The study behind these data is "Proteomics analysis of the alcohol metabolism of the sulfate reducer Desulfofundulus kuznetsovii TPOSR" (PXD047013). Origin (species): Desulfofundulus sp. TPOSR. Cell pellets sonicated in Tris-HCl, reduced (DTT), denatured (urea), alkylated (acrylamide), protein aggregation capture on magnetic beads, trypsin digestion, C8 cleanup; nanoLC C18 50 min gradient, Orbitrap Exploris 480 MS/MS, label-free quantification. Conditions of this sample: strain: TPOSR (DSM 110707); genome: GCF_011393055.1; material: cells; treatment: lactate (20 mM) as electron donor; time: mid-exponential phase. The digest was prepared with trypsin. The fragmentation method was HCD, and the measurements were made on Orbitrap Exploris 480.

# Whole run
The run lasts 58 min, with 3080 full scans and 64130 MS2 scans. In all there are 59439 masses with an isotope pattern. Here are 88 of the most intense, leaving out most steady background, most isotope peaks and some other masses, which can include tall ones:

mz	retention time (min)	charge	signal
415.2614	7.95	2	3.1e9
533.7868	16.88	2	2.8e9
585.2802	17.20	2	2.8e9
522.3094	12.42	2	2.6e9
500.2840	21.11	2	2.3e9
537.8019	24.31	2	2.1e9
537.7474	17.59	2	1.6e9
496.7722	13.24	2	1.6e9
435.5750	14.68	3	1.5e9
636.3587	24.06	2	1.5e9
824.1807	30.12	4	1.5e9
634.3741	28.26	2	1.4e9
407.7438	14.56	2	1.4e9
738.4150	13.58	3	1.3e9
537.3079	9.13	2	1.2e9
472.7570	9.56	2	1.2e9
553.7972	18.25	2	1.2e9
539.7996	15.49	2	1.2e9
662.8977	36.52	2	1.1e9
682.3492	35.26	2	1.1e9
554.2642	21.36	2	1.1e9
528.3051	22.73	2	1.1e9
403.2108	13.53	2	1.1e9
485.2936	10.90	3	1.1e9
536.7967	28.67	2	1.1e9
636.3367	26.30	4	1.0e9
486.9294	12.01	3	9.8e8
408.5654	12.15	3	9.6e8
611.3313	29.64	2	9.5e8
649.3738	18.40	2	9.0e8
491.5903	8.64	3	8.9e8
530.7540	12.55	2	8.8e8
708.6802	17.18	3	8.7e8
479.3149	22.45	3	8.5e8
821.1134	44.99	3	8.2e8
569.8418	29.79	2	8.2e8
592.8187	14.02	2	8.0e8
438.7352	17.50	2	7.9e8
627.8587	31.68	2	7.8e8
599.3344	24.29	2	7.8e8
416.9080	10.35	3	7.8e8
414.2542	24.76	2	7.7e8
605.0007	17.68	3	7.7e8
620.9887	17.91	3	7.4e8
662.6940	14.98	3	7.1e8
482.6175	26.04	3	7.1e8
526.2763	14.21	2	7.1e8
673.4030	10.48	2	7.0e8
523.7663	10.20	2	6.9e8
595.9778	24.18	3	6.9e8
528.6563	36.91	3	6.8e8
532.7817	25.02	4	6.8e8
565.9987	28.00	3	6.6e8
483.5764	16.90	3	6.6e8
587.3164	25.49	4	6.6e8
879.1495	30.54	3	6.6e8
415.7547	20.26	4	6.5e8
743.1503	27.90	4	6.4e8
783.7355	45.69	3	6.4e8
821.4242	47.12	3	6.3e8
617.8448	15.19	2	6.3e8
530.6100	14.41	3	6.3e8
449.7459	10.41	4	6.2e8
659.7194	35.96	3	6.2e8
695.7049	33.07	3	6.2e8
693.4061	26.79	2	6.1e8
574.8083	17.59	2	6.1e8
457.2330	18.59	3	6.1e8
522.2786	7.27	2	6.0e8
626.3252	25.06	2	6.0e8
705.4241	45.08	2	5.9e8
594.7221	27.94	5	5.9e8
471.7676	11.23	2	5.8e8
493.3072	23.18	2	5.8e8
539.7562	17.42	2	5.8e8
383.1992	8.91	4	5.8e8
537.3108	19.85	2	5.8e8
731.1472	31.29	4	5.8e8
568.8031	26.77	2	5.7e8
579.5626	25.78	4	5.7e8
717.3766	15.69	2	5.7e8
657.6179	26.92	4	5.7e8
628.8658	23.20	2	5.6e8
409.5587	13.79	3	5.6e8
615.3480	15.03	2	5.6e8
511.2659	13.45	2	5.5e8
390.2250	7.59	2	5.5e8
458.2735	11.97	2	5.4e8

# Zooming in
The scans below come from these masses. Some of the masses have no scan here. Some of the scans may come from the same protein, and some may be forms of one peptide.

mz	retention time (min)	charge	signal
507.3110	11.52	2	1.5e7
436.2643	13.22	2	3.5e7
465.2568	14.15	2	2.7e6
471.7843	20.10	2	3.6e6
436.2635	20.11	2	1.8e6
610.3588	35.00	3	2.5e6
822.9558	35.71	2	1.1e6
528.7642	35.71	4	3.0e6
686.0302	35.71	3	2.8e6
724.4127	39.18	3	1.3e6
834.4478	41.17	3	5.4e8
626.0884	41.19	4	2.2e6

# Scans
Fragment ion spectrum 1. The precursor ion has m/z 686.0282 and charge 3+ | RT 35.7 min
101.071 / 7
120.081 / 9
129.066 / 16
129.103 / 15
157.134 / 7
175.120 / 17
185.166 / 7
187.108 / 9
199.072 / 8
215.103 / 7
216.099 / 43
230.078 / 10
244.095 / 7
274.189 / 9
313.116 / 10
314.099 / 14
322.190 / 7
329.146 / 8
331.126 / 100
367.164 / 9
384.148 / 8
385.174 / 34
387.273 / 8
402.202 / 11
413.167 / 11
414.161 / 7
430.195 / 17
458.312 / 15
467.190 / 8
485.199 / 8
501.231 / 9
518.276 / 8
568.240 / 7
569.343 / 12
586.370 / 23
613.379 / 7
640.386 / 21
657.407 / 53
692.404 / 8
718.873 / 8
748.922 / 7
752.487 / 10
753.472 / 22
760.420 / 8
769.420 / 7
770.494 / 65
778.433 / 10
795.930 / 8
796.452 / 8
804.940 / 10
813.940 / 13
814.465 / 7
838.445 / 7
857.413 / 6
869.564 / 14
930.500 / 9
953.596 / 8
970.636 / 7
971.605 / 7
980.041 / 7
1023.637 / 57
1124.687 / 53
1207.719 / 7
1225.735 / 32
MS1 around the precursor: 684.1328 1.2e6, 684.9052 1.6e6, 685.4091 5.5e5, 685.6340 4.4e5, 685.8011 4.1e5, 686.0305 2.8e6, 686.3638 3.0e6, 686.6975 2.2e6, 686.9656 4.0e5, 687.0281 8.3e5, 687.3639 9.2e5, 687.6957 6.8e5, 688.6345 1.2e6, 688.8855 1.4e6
Candidate: TNDVAGDGTTTAT[-18.0106]VLAQAIVR
P(correct): 85%
Alternatives: another sequence or form (15%)
Source protein: Chaperonin GroEL (groEL, A0A1M6E6S5, Desulfofundulus thermosubterraneus)
Annotated peaks: [(331.126, "b3"), (770.494, "y7"), (1023.637, "y10"), (657.407, "y6"), (1124.687, "y11"), (216.099, "b2"), (1225.735, "y12"), (586.370, "y5"), (753.472, "y7-17"), (640.386, "y6-17"), (430.195, "b4"), (175.120, "y1"), (129.066, "internal-AG"), (458.312, "y4"), (869.564, "y8"), (314.099, "b3-17"), (813.940, "y17^2"), (569.343, "y5-17"), (413.167, "b4-17"), (402.202, "a4"), (313.116, "b3-18"), (230.078, "internal-ND"), (778.433, "y16^2"), (804.940, "y17-18^2"), (274.189, "y2"), (187.108, "internal-DV-28"), (501.231, "b5"), (692.404, "y14^2"), (199.072, "b2-17"), (329.146, "internal-NDV"), (387.273, "y3"), (215.103, "internal-DV"), (101.071, "imm(Q)"), (244.095, "internal-AGD"), (769.420, "y16-18^2"), (1207.719, "y12-18")]

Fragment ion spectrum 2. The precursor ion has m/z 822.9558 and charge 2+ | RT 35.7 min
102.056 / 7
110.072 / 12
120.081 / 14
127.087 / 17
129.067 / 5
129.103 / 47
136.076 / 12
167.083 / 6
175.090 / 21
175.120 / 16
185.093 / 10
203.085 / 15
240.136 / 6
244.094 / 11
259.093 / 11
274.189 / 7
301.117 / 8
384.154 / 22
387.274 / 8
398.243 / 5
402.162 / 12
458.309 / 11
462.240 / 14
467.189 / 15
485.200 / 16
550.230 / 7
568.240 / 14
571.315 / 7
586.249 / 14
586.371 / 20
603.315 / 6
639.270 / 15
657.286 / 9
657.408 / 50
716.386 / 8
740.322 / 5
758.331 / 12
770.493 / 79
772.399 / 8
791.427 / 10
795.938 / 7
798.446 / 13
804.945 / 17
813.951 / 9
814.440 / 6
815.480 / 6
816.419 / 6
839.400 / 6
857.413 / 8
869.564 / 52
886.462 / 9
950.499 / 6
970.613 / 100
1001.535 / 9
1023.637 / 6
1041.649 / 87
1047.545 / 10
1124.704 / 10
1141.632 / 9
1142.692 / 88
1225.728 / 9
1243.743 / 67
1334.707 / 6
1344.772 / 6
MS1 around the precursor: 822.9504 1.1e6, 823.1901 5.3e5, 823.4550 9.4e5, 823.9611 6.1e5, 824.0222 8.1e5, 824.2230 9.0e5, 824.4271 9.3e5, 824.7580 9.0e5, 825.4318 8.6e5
Against scan 1, this peptide measures about 411.17 Da lighter. Shared peaks include scan 1's y1, y2, y3, y4, y5, y6, y7 and y8.
Candidate: AGDGTTTATVLAQAIVR
P(correct): 99%
Source protein: Chaperonin GroEL (groEL, A0A1M6E6S5, Desulfofundulus thermosubterraneus)
Annotated peaks: [(970.613, "y9"), (1142.692, "y11"), (1041.649, "y10"), (770.493, "y7"), (1243.743, "y12"), (869.564, "y8"), (657.408, "y6"), (384.154, "b5-18"), (586.371, "y5"), (485.200, "b6-18"), (175.120, "y1"), (586.249, "b7-18"), (402.162, "b5"), (758.331, "b9-18"), (458.309, "y4"), (244.094, "b3"), (657.286, "b8-18"), (1225.728, "y12-18"), (813.951, "parent-18^2"), (857.413, "b10-18"), (387.274, "y3"), (301.117, "b4"), (274.189, "y2"), (814.440, "parent-17^2"), (1023.637, "y10-18"), (129.067, "b2")]

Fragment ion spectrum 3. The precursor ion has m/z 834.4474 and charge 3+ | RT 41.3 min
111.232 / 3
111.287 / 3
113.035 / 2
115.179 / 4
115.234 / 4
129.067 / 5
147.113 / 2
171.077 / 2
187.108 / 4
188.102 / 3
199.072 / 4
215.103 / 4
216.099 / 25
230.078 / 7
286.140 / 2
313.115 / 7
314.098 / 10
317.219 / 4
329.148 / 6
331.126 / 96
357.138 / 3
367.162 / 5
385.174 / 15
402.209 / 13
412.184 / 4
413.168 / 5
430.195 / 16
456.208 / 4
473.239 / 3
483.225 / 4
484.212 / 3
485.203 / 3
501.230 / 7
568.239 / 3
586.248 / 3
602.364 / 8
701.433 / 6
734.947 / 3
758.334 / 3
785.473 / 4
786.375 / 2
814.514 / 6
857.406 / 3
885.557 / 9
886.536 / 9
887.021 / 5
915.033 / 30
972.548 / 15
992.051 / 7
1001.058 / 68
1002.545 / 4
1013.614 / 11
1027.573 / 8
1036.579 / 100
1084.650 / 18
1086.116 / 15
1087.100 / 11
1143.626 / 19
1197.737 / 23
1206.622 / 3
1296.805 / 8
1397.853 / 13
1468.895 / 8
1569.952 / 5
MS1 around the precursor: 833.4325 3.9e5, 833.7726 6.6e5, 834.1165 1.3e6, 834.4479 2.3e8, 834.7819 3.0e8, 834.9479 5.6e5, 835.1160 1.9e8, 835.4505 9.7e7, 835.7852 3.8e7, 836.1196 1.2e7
Relative to scan 1, the neutral mass is about 445.26 Da heavier. Recurring here: scan 1's b2, b3, b4 and b5. Shifted by that mass, divided by the ion's charge: that scan's y10 to 1468.895 (y14 here), y11 to 1569.952 (y15 here), y14^2 to 915.033 (y18^2 here), y16^2 to 1001.058 (y20^2 here), y17^2 to 1036.579 (y21^2 here).
Candidate: TNDVAGDGTTTATVLAQAIVREGLK
P(correct): 99%
Source protein: Chaperonin GroEL (groEL, A0A1M6E6S5, Desulfofundulus thermosubterraneus)
Annotated peaks: [(1036.579, "y21^2"), (331.126, "b3"), (1001.058, "y20^2"), (915.033, "y18^2"), (216.099, "b2"), (1197.737, "y11"), (1143.626, "y23^2"), (1084.650, "y10"), (430.195, "b4"), (972.548, "y19^2"), (1086.116, "y22^2"), (1397.853, "y13"), (1013.614, "y9"), (314.098, "b3-17"), (885.557, "y8"), (1296.805, "y12"), (1027.573, "y21-18^2"), (602.364, "y5"), (1468.895, "y14"), (230.078, "internal-ND"), (992.051, "y20-18^2"), (313.115, "b3-18"), (501.230, "b5"), (701.433, "y6"), (814.514, "y7"), (329.148, "internal-NDV"), (129.067, "internal-AG"), (413.168, "b4-17"), (1569.952, "y15"), (785.473, "y15^2"), (187.108, "internal-DV-28"), (483.225, "b5-18"), (215.103, "internal-DV"), (412.184, "b4-18"), (199.072, "b2-17"), (317.219, "y3"), (188.102, "a2"), (473.239, "a5"), (734.947, "y14^2"), (147.113, "y1"), (286.140, "internal-DVA")]

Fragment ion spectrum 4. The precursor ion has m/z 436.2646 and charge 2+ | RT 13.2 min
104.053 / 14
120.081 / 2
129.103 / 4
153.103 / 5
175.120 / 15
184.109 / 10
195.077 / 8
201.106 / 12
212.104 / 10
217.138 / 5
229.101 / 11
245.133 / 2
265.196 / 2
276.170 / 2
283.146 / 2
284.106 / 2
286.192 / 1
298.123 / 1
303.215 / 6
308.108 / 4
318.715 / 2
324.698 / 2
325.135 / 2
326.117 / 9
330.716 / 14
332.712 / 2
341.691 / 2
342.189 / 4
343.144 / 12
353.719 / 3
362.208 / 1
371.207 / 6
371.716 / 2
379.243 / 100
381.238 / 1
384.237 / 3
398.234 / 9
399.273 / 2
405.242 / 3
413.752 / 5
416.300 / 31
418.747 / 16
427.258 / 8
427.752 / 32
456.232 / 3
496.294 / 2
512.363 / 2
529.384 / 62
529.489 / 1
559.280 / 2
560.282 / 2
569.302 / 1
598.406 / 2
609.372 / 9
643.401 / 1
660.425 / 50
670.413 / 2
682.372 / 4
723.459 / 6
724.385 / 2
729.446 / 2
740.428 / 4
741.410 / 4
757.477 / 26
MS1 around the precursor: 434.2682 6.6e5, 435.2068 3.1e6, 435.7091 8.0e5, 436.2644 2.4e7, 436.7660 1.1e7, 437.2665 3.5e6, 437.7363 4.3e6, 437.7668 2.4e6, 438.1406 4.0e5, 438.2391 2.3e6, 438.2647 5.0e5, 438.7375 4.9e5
Candidate: NPMIIKR
P(correct): 99%
Source protein: Chaperonin GroEL (groEL, A0A1M6E6S5, Desulfofundulus thermosubterraneus)
Annotated peaks: [(379.243, "y6^2"), (529.384, "y4"), (660.425, "y5"), (427.752, "parent-17^2"), (416.300, "y3"), (757.477, "y6"), (175.120, "y1"), (104.053, "imm(M)"), (330.716, "y5^2"), (201.106, "internal-PM-28"), (343.144, "b3"), (229.101, "internal-PM"), (212.104, "b2"), (184.109, "a2"), (326.117, "b3-17"), (195.077, "b2-17"), (427.258, "parent-18^2"), (303.215, "y2"), (217.138, "internal-MI-28"), (456.232, "b4"), (325.135, "b3-18"), (512.363, "y4-17"), (245.133, "internal-MI"), (265.196, "y4^2"), (399.273, "y3-17"), (286.192, "y2-17"), (643.401, "y5-17")]

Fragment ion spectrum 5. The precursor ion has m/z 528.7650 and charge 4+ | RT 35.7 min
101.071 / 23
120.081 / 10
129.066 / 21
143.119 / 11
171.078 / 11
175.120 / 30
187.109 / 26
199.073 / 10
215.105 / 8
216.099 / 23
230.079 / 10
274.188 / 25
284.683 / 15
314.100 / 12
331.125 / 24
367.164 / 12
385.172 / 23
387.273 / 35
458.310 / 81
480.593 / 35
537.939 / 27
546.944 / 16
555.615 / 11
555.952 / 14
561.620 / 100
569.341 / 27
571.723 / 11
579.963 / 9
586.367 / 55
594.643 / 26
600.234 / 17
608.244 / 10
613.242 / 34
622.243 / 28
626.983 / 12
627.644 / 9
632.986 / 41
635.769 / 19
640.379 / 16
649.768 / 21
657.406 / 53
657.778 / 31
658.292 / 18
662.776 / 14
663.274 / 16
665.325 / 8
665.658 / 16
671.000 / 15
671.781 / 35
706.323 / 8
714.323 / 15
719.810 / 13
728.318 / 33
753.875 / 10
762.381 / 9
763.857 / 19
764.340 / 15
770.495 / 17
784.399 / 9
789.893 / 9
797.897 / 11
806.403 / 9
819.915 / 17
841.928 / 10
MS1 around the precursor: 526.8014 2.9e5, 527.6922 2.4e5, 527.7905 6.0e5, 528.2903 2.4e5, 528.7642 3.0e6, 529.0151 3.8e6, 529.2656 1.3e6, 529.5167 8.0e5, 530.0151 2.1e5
Against scan 1, the neutral mass is about 55.97 Da heavier. Recurring here: scan 1's b3, y1, y2, y3, y4, y5, y6 and y7. Shifted by that mass, divided by the ion's charge: scan 1's y16^2 to 806.403, y17^2 to 841.928.
Candidate: TNDVAGDGTTTATVLAQAIVR and a calcium ion in place of two protons (+37.947 Da), position not fixed by the fragments
P(correct): 90%
Source protein: Chaperonin GroEL (groEL, A0A1M6E6S5, Desulfofundulus thermosubterraneus)
Annotated peaks: [(458.310, "y4"), (586.367, "y5"), (657.406, "y6"), (387.273, "y3"), (175.120, "y1"), (569.341, "y5-17"), (274.188, "y2"), (331.125, "b3"), (216.099, "b2"), (101.071, "imm(Q)"), (770.495, "y7"), (640.379, "y6-17"), (314.100, "b3-17"), (797.897, "y16-17^2"), (199.073, "b2-17"), (841.928, "y17^2"), (806.403, "y16^2")]

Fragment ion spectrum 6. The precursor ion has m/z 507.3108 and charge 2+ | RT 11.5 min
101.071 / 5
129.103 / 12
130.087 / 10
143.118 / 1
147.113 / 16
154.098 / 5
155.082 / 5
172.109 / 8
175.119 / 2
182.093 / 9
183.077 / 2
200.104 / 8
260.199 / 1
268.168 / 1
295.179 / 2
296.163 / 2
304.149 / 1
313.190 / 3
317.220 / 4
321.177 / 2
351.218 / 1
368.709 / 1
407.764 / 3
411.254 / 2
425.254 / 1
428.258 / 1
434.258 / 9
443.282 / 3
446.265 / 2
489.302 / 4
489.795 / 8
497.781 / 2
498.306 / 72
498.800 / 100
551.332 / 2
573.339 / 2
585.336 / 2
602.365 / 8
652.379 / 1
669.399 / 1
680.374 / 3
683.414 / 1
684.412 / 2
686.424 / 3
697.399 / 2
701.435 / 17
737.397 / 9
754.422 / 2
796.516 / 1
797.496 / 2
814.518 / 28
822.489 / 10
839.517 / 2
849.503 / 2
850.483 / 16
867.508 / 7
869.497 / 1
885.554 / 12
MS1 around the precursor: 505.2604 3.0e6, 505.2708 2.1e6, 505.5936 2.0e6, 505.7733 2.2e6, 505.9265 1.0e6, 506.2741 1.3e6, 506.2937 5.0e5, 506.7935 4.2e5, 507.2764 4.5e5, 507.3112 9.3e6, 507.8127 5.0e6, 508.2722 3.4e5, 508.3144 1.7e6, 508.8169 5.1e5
Compared with scan 3, the neutral mass is about 1487.71 Da lighter. Recurring here: scan 3's y1, y3, y5, y6, y7 and y8.
Candidate: QAIVREGLK
P(correct): 99%
Source protein: Chaperonin GroEL (groEL, A0A1M6E6S5, Desulfofundulus thermosubterraneus)
Annotated peaks: [(498.800, "parent-17^2"), (498.306, "parent-18^2"), (814.518, "y7"), (701.435, "y6"), (850.483, "b8-17"), (147.113, "y1"), (129.103, "y1-18"), (885.554, "y8"), (130.087, "y1-17"), (434.258, "b8^2"), (737.397, "b7-17"), (182.093, "b2-18"), (200.104, "b2"), (172.109, "a2"), (602.365, "y5"), (867.508, "b8"), (101.071, "a1"), (317.220, "y3"), (443.282, "y8^2"), (680.374, "b6-17"), (407.764, "y7^2"), (313.190, "b3"), (183.077, "b2-17"), (839.517, "a8"), (684.412, "y6-17"), (754.422, "b7"), (849.503, "b8-18"), (296.163, "b3-17"), (697.399, "b6"), (551.332, "b5-17"), (797.496, "y7-17"), (295.179, "b3-18"), (446.265, "y4"), (585.336, "y5-17"), (260.199, "y2"), (425.254, "b8-18^2"), (796.516, "y7-18"), (351.218, "y6^2"), (428.258, "y4-18"), (368.709, "b7-18^2")]

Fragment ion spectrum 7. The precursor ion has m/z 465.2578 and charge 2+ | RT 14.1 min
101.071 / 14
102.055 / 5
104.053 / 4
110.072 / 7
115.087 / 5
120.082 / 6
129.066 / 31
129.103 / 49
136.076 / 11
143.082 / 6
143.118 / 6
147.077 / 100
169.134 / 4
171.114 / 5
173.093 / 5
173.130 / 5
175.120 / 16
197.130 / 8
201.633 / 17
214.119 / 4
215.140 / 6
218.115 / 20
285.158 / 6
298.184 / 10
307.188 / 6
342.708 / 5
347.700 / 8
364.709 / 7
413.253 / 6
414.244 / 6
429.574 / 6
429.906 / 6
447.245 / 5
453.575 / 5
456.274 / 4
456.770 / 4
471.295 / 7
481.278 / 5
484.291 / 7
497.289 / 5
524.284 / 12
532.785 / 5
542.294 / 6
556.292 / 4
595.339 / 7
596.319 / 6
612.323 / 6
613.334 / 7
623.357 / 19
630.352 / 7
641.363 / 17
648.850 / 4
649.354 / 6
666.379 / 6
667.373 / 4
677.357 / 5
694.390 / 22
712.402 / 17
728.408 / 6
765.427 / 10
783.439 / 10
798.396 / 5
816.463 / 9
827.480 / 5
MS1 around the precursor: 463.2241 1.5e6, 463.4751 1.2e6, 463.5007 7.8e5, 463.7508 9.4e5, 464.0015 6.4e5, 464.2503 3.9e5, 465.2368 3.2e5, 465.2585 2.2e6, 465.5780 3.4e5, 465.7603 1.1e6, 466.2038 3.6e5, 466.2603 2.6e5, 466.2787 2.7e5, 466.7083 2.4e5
Candidate: EGLKNVAAGA
P(correct): 99%
Source protein: Chaperonin GroEL (groEL, A0A1M6E6S5, Desulfofundulus thermosubterraneus)
Annotated peaks: [(147.077, "y2"), (129.066, "y2-18"), (694.390, "b7-18"), (218.115, "y3"), (623.357, "b6-18"), (712.402, "b7"), (641.363, "b6"), (524.284, "b5-18"), (783.439, "b8"), (765.427, "b8-18"), (347.700, "b7-18^2"), (630.352, "y7"), (613.334, "y7-17"), (413.253, "internal-GLKN"), (542.294, "b5"), (285.158, "internal-NVA"), (102.055, "a1")]

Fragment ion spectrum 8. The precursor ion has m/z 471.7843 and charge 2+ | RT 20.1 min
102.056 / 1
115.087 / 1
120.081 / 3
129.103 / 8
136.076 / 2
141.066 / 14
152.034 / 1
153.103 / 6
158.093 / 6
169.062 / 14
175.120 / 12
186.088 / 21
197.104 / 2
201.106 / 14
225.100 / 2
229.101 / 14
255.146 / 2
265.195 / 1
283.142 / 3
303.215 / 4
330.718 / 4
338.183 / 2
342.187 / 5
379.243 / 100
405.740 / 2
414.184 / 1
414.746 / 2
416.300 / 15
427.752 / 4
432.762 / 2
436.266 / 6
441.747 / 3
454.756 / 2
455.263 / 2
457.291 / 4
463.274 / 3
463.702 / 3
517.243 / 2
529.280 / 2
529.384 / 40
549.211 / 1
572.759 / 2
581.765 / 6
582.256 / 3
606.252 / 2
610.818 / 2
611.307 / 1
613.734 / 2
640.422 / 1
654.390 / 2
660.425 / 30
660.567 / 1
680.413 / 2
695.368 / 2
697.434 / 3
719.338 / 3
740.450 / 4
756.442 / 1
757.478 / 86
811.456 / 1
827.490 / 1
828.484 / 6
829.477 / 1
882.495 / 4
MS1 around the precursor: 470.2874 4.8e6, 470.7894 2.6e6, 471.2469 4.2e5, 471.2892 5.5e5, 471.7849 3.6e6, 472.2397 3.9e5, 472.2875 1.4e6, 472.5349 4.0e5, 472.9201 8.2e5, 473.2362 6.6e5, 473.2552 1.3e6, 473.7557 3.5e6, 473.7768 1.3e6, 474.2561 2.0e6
Compared with scan 4, the neutral mass is about 71.04 Da heavier. Recurring here: that scan's y2, y3, y4, y4^2, y5, y5^2, y6 and y6^2. Moved by the same mass: that scan's b2 to 283.142 (b3 here), b3 to 414.184 (b4 here).
Candidate: ANPMIIKR
P(correct): 99%
Source protein: Chaperonin GroEL (groEL, A0A1M6E6S5, Desulfofundulus thermosubterraneus)
Annotated peaks: [(379.243, "y6^2"), (757.478, "y6"), (529.384, "y4"), (660.425, "y5"), (186.088, "b2"), (416.300, "y3"), (169.062, "b2-17"), (201.106, "internal-PM-28"), (229.101, "internal-PM"), (175.120, "y1"), (436.266, "y7^2"), (158.093, "a2"), (342.187, "internal-PMI"), (330.718, "y5^2"), (427.752, "y7-17^2"), (740.450, "y6-17"), (303.215, "y2"), (463.274, "parent-17^2"), (283.142, "b3"), (255.146, "a3"), (414.184, "b4"), (265.195, "y4^2")]

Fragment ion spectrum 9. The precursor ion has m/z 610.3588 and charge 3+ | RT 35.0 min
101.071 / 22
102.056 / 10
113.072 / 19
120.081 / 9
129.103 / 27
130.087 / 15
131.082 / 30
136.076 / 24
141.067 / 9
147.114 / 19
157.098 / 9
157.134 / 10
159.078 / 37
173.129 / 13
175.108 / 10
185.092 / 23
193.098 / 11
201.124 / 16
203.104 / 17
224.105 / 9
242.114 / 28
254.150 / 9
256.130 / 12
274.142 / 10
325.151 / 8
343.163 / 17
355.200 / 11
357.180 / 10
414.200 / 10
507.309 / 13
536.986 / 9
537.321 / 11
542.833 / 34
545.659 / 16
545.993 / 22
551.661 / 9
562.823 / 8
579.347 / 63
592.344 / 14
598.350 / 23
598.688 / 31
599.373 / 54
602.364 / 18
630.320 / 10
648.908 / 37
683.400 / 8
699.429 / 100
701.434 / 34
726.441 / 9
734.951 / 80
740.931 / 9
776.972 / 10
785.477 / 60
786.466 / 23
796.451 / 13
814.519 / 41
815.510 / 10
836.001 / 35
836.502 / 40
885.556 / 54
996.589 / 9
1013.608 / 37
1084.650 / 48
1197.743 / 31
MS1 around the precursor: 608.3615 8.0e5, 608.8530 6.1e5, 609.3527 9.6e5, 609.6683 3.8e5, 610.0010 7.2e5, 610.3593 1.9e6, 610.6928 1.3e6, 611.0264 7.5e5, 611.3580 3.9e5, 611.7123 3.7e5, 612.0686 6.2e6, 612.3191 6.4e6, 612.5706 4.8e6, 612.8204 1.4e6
Relative to scan 3, the neutral mass is about 672.27 Da lighter. Recurring here: that scan's y6, y7, y8, y9, y10, y11, y14^2 and y15^2.
Candidate: GTTTATVLAQAIVREGLK
P(correct): 99%
Source protein: Chaperonin GroEL (groEL, A0A1M6E6S5, Desulfofundulus thermosubterraneus)
Annotated peaks: [(699.429, "y13^2"), (734.951, "y14^2"), (785.477, "y15^2"), (599.373, "y11^2"), (885.556, "y8"), (1084.650, "y10"), (814.519, "y7"), (836.502, "y16^2+i"), (1013.608, "y9"), (159.078, "b2"), (648.908, "y12^2"), (836.001, "y16^2"), (542.833, "y10^2"), (701.434, "y6"), (1197.743, "y11"), (131.082, "a2"), (242.114, "b3-18"), (129.103, "y1-18"), (185.092, "internal-TT-18"), (101.071, "imm(Q)"), (147.114, "y1"), (602.364, "y5"), (203.104, "internal-TT"), (343.163, "b4-18"), (201.124, "internal-TV"), (130.087, "y1-17"), (507.309, "y9^2"), (173.129, "internal-TV-28"), (256.130, "internal-TTA-18"), (776.972, "y15-17^2"), (414.200, "b5-18"), (102.056, "imm(E)"), (175.108, "internal-TT-28"), (274.142, "internal-TTA"), (726.441, "y14-17^2"), (141.067, "b2-18"), (996.589, "y9-17"), (683.400, "b14-18^2")]

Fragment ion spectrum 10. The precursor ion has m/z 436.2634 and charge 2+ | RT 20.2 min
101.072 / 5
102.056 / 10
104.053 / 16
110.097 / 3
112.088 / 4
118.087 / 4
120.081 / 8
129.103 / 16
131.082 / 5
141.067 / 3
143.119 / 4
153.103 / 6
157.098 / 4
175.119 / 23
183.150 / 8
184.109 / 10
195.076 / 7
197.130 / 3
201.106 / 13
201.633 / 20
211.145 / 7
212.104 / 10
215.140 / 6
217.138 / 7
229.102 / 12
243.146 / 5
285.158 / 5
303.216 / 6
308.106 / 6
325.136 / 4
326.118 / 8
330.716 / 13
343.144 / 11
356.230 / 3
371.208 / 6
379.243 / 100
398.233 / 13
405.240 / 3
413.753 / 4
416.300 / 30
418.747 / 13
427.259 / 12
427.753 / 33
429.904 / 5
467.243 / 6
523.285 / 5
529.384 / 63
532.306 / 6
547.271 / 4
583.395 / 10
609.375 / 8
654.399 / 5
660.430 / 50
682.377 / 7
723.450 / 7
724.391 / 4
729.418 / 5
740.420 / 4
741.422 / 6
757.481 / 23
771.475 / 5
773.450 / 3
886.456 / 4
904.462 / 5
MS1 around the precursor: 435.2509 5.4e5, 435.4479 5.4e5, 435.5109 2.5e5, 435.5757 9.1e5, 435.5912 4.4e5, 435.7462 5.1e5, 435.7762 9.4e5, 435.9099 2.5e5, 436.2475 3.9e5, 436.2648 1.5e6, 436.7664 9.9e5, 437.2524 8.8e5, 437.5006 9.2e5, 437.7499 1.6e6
Same precursor as scan 4, but 7 min later. Shared peaks include scan 4's y1, y2, y3, y4, y5, y5^2, y6 and y6^2.
Candidate: NPMIIKR
P(correct): 99%
Source protein: Chaperonin GroEL (groEL, A0A1M6E6S5, Desulfofundulus thermosubterraneus)
Annotated peaks: [(379.243, "y6^2"), (529.384, "y4"), (660.430, "y5"), (427.753, "parent-17^2"), (416.300, "y3"), (757.481, "y6"), (175.119, "y1"), (104.053, "imm(M)"), (330.716, "y5^2"), (201.106, "internal-PM-28"), (229.102, "internal-PM"), (427.259, "parent-18^2"), (343.144, "b3"), (212.104, "b2"), (184.109, "a2"), (326.118, "b3-17"), (195.076, "b2-17"), (303.216, "y2"), (112.088, "imm(R-17)"), (325.136, "b3-18")]

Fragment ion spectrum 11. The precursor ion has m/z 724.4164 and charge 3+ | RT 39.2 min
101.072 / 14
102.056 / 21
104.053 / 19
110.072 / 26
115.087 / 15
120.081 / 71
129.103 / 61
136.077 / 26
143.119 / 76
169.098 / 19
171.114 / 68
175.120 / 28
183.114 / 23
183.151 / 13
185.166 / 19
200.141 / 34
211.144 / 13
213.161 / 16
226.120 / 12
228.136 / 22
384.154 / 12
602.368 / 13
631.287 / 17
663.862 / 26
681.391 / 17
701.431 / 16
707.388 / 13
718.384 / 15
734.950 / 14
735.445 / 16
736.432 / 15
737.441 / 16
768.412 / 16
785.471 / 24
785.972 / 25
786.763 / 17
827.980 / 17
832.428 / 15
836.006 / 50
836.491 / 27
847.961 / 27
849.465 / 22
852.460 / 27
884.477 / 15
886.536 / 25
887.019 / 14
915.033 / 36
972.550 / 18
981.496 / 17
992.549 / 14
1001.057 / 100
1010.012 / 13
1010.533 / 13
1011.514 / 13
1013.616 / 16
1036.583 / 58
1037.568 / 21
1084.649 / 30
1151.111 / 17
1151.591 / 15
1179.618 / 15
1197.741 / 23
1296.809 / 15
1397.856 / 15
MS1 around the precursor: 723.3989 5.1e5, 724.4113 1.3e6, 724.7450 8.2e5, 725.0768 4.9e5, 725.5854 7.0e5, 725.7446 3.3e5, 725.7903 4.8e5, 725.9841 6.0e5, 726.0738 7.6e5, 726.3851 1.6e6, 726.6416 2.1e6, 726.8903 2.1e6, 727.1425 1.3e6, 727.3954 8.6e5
Relative to scan 3, this peptide measures about 330.09 Da lighter. The peaks in common include scan 3's y12, y13, y14^2, y15^2, y18^2, y19^2, y20^2 and y21^2.
Candidate: VAGDGTTTATVLAQAIVREGLK
P(correct): 90%
Source protein: Chaperonin GroEL (groEL, A0A1M6E6S5, Desulfofundulus thermosubterraneus)
Annotated peaks: [(1001.057, "y20^2"), (143.119, "a2"), (171.114, "b2"), (129.103, "y1-18"), (1036.583, "y21^2"), (836.006, "y16^2"), (915.033, "y18^2"), (200.141, "a3"), (1084.649, "y10"), (785.972, "y15^2+i"), (785.471, "y15^2"), (1197.741, "y11"), (228.136, "b3"), (102.056, "imm(E)"), (185.166, "internal-VL-28"), (972.550, "y19^2"), (701.431, "y6"), (1013.616, "y9"), (213.161, "internal-VL"), (1296.809, "y12"), (1397.856, "y13"), (992.549, "y20-17^2"), (734.950, "y14^2"), (101.072, "imm(Q)"), (602.368, "y5")]

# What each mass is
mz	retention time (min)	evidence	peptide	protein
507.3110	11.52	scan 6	QAIVREGLK	groEL
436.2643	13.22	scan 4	NPMIIKR	groEL
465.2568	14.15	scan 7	EGLKNVAAGA	groEL
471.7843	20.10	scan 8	ANPMIIKR	groEL
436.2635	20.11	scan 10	NPMIIKR	groEL
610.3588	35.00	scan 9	GTTTATVLAQAIVREGLK	groEL
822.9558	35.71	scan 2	AGDGTTTATVLAQAIVR	groEL
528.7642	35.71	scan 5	TNDVAGDGTTTATVLAQAIVR and a calcium ion in place of two protons (+37.947 Da), position not fixed by the fragments	groEL
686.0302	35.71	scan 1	TNDVAGDGTTTAT[-18.0106]VLAQAIVR	groEL
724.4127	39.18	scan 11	VAGDGTTTATVLAQAIVREGLK	groEL
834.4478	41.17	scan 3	TNDVAGDGTTTATVLAQAIVREGLK	groEL
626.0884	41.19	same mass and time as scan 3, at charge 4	TNDVAGDGTTTATVLAQAIVREGLK	groEL

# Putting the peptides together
- Scans 1, 2, 3, 4, 5, 6, 7, 8, 9, 10 and 11: 9 peptides of Chaperonin GroEL (groEL, A0A1M6E6S5, Desulfofundulus thermosubterraneus). These scans cover residues 81-118 of its 539 residues.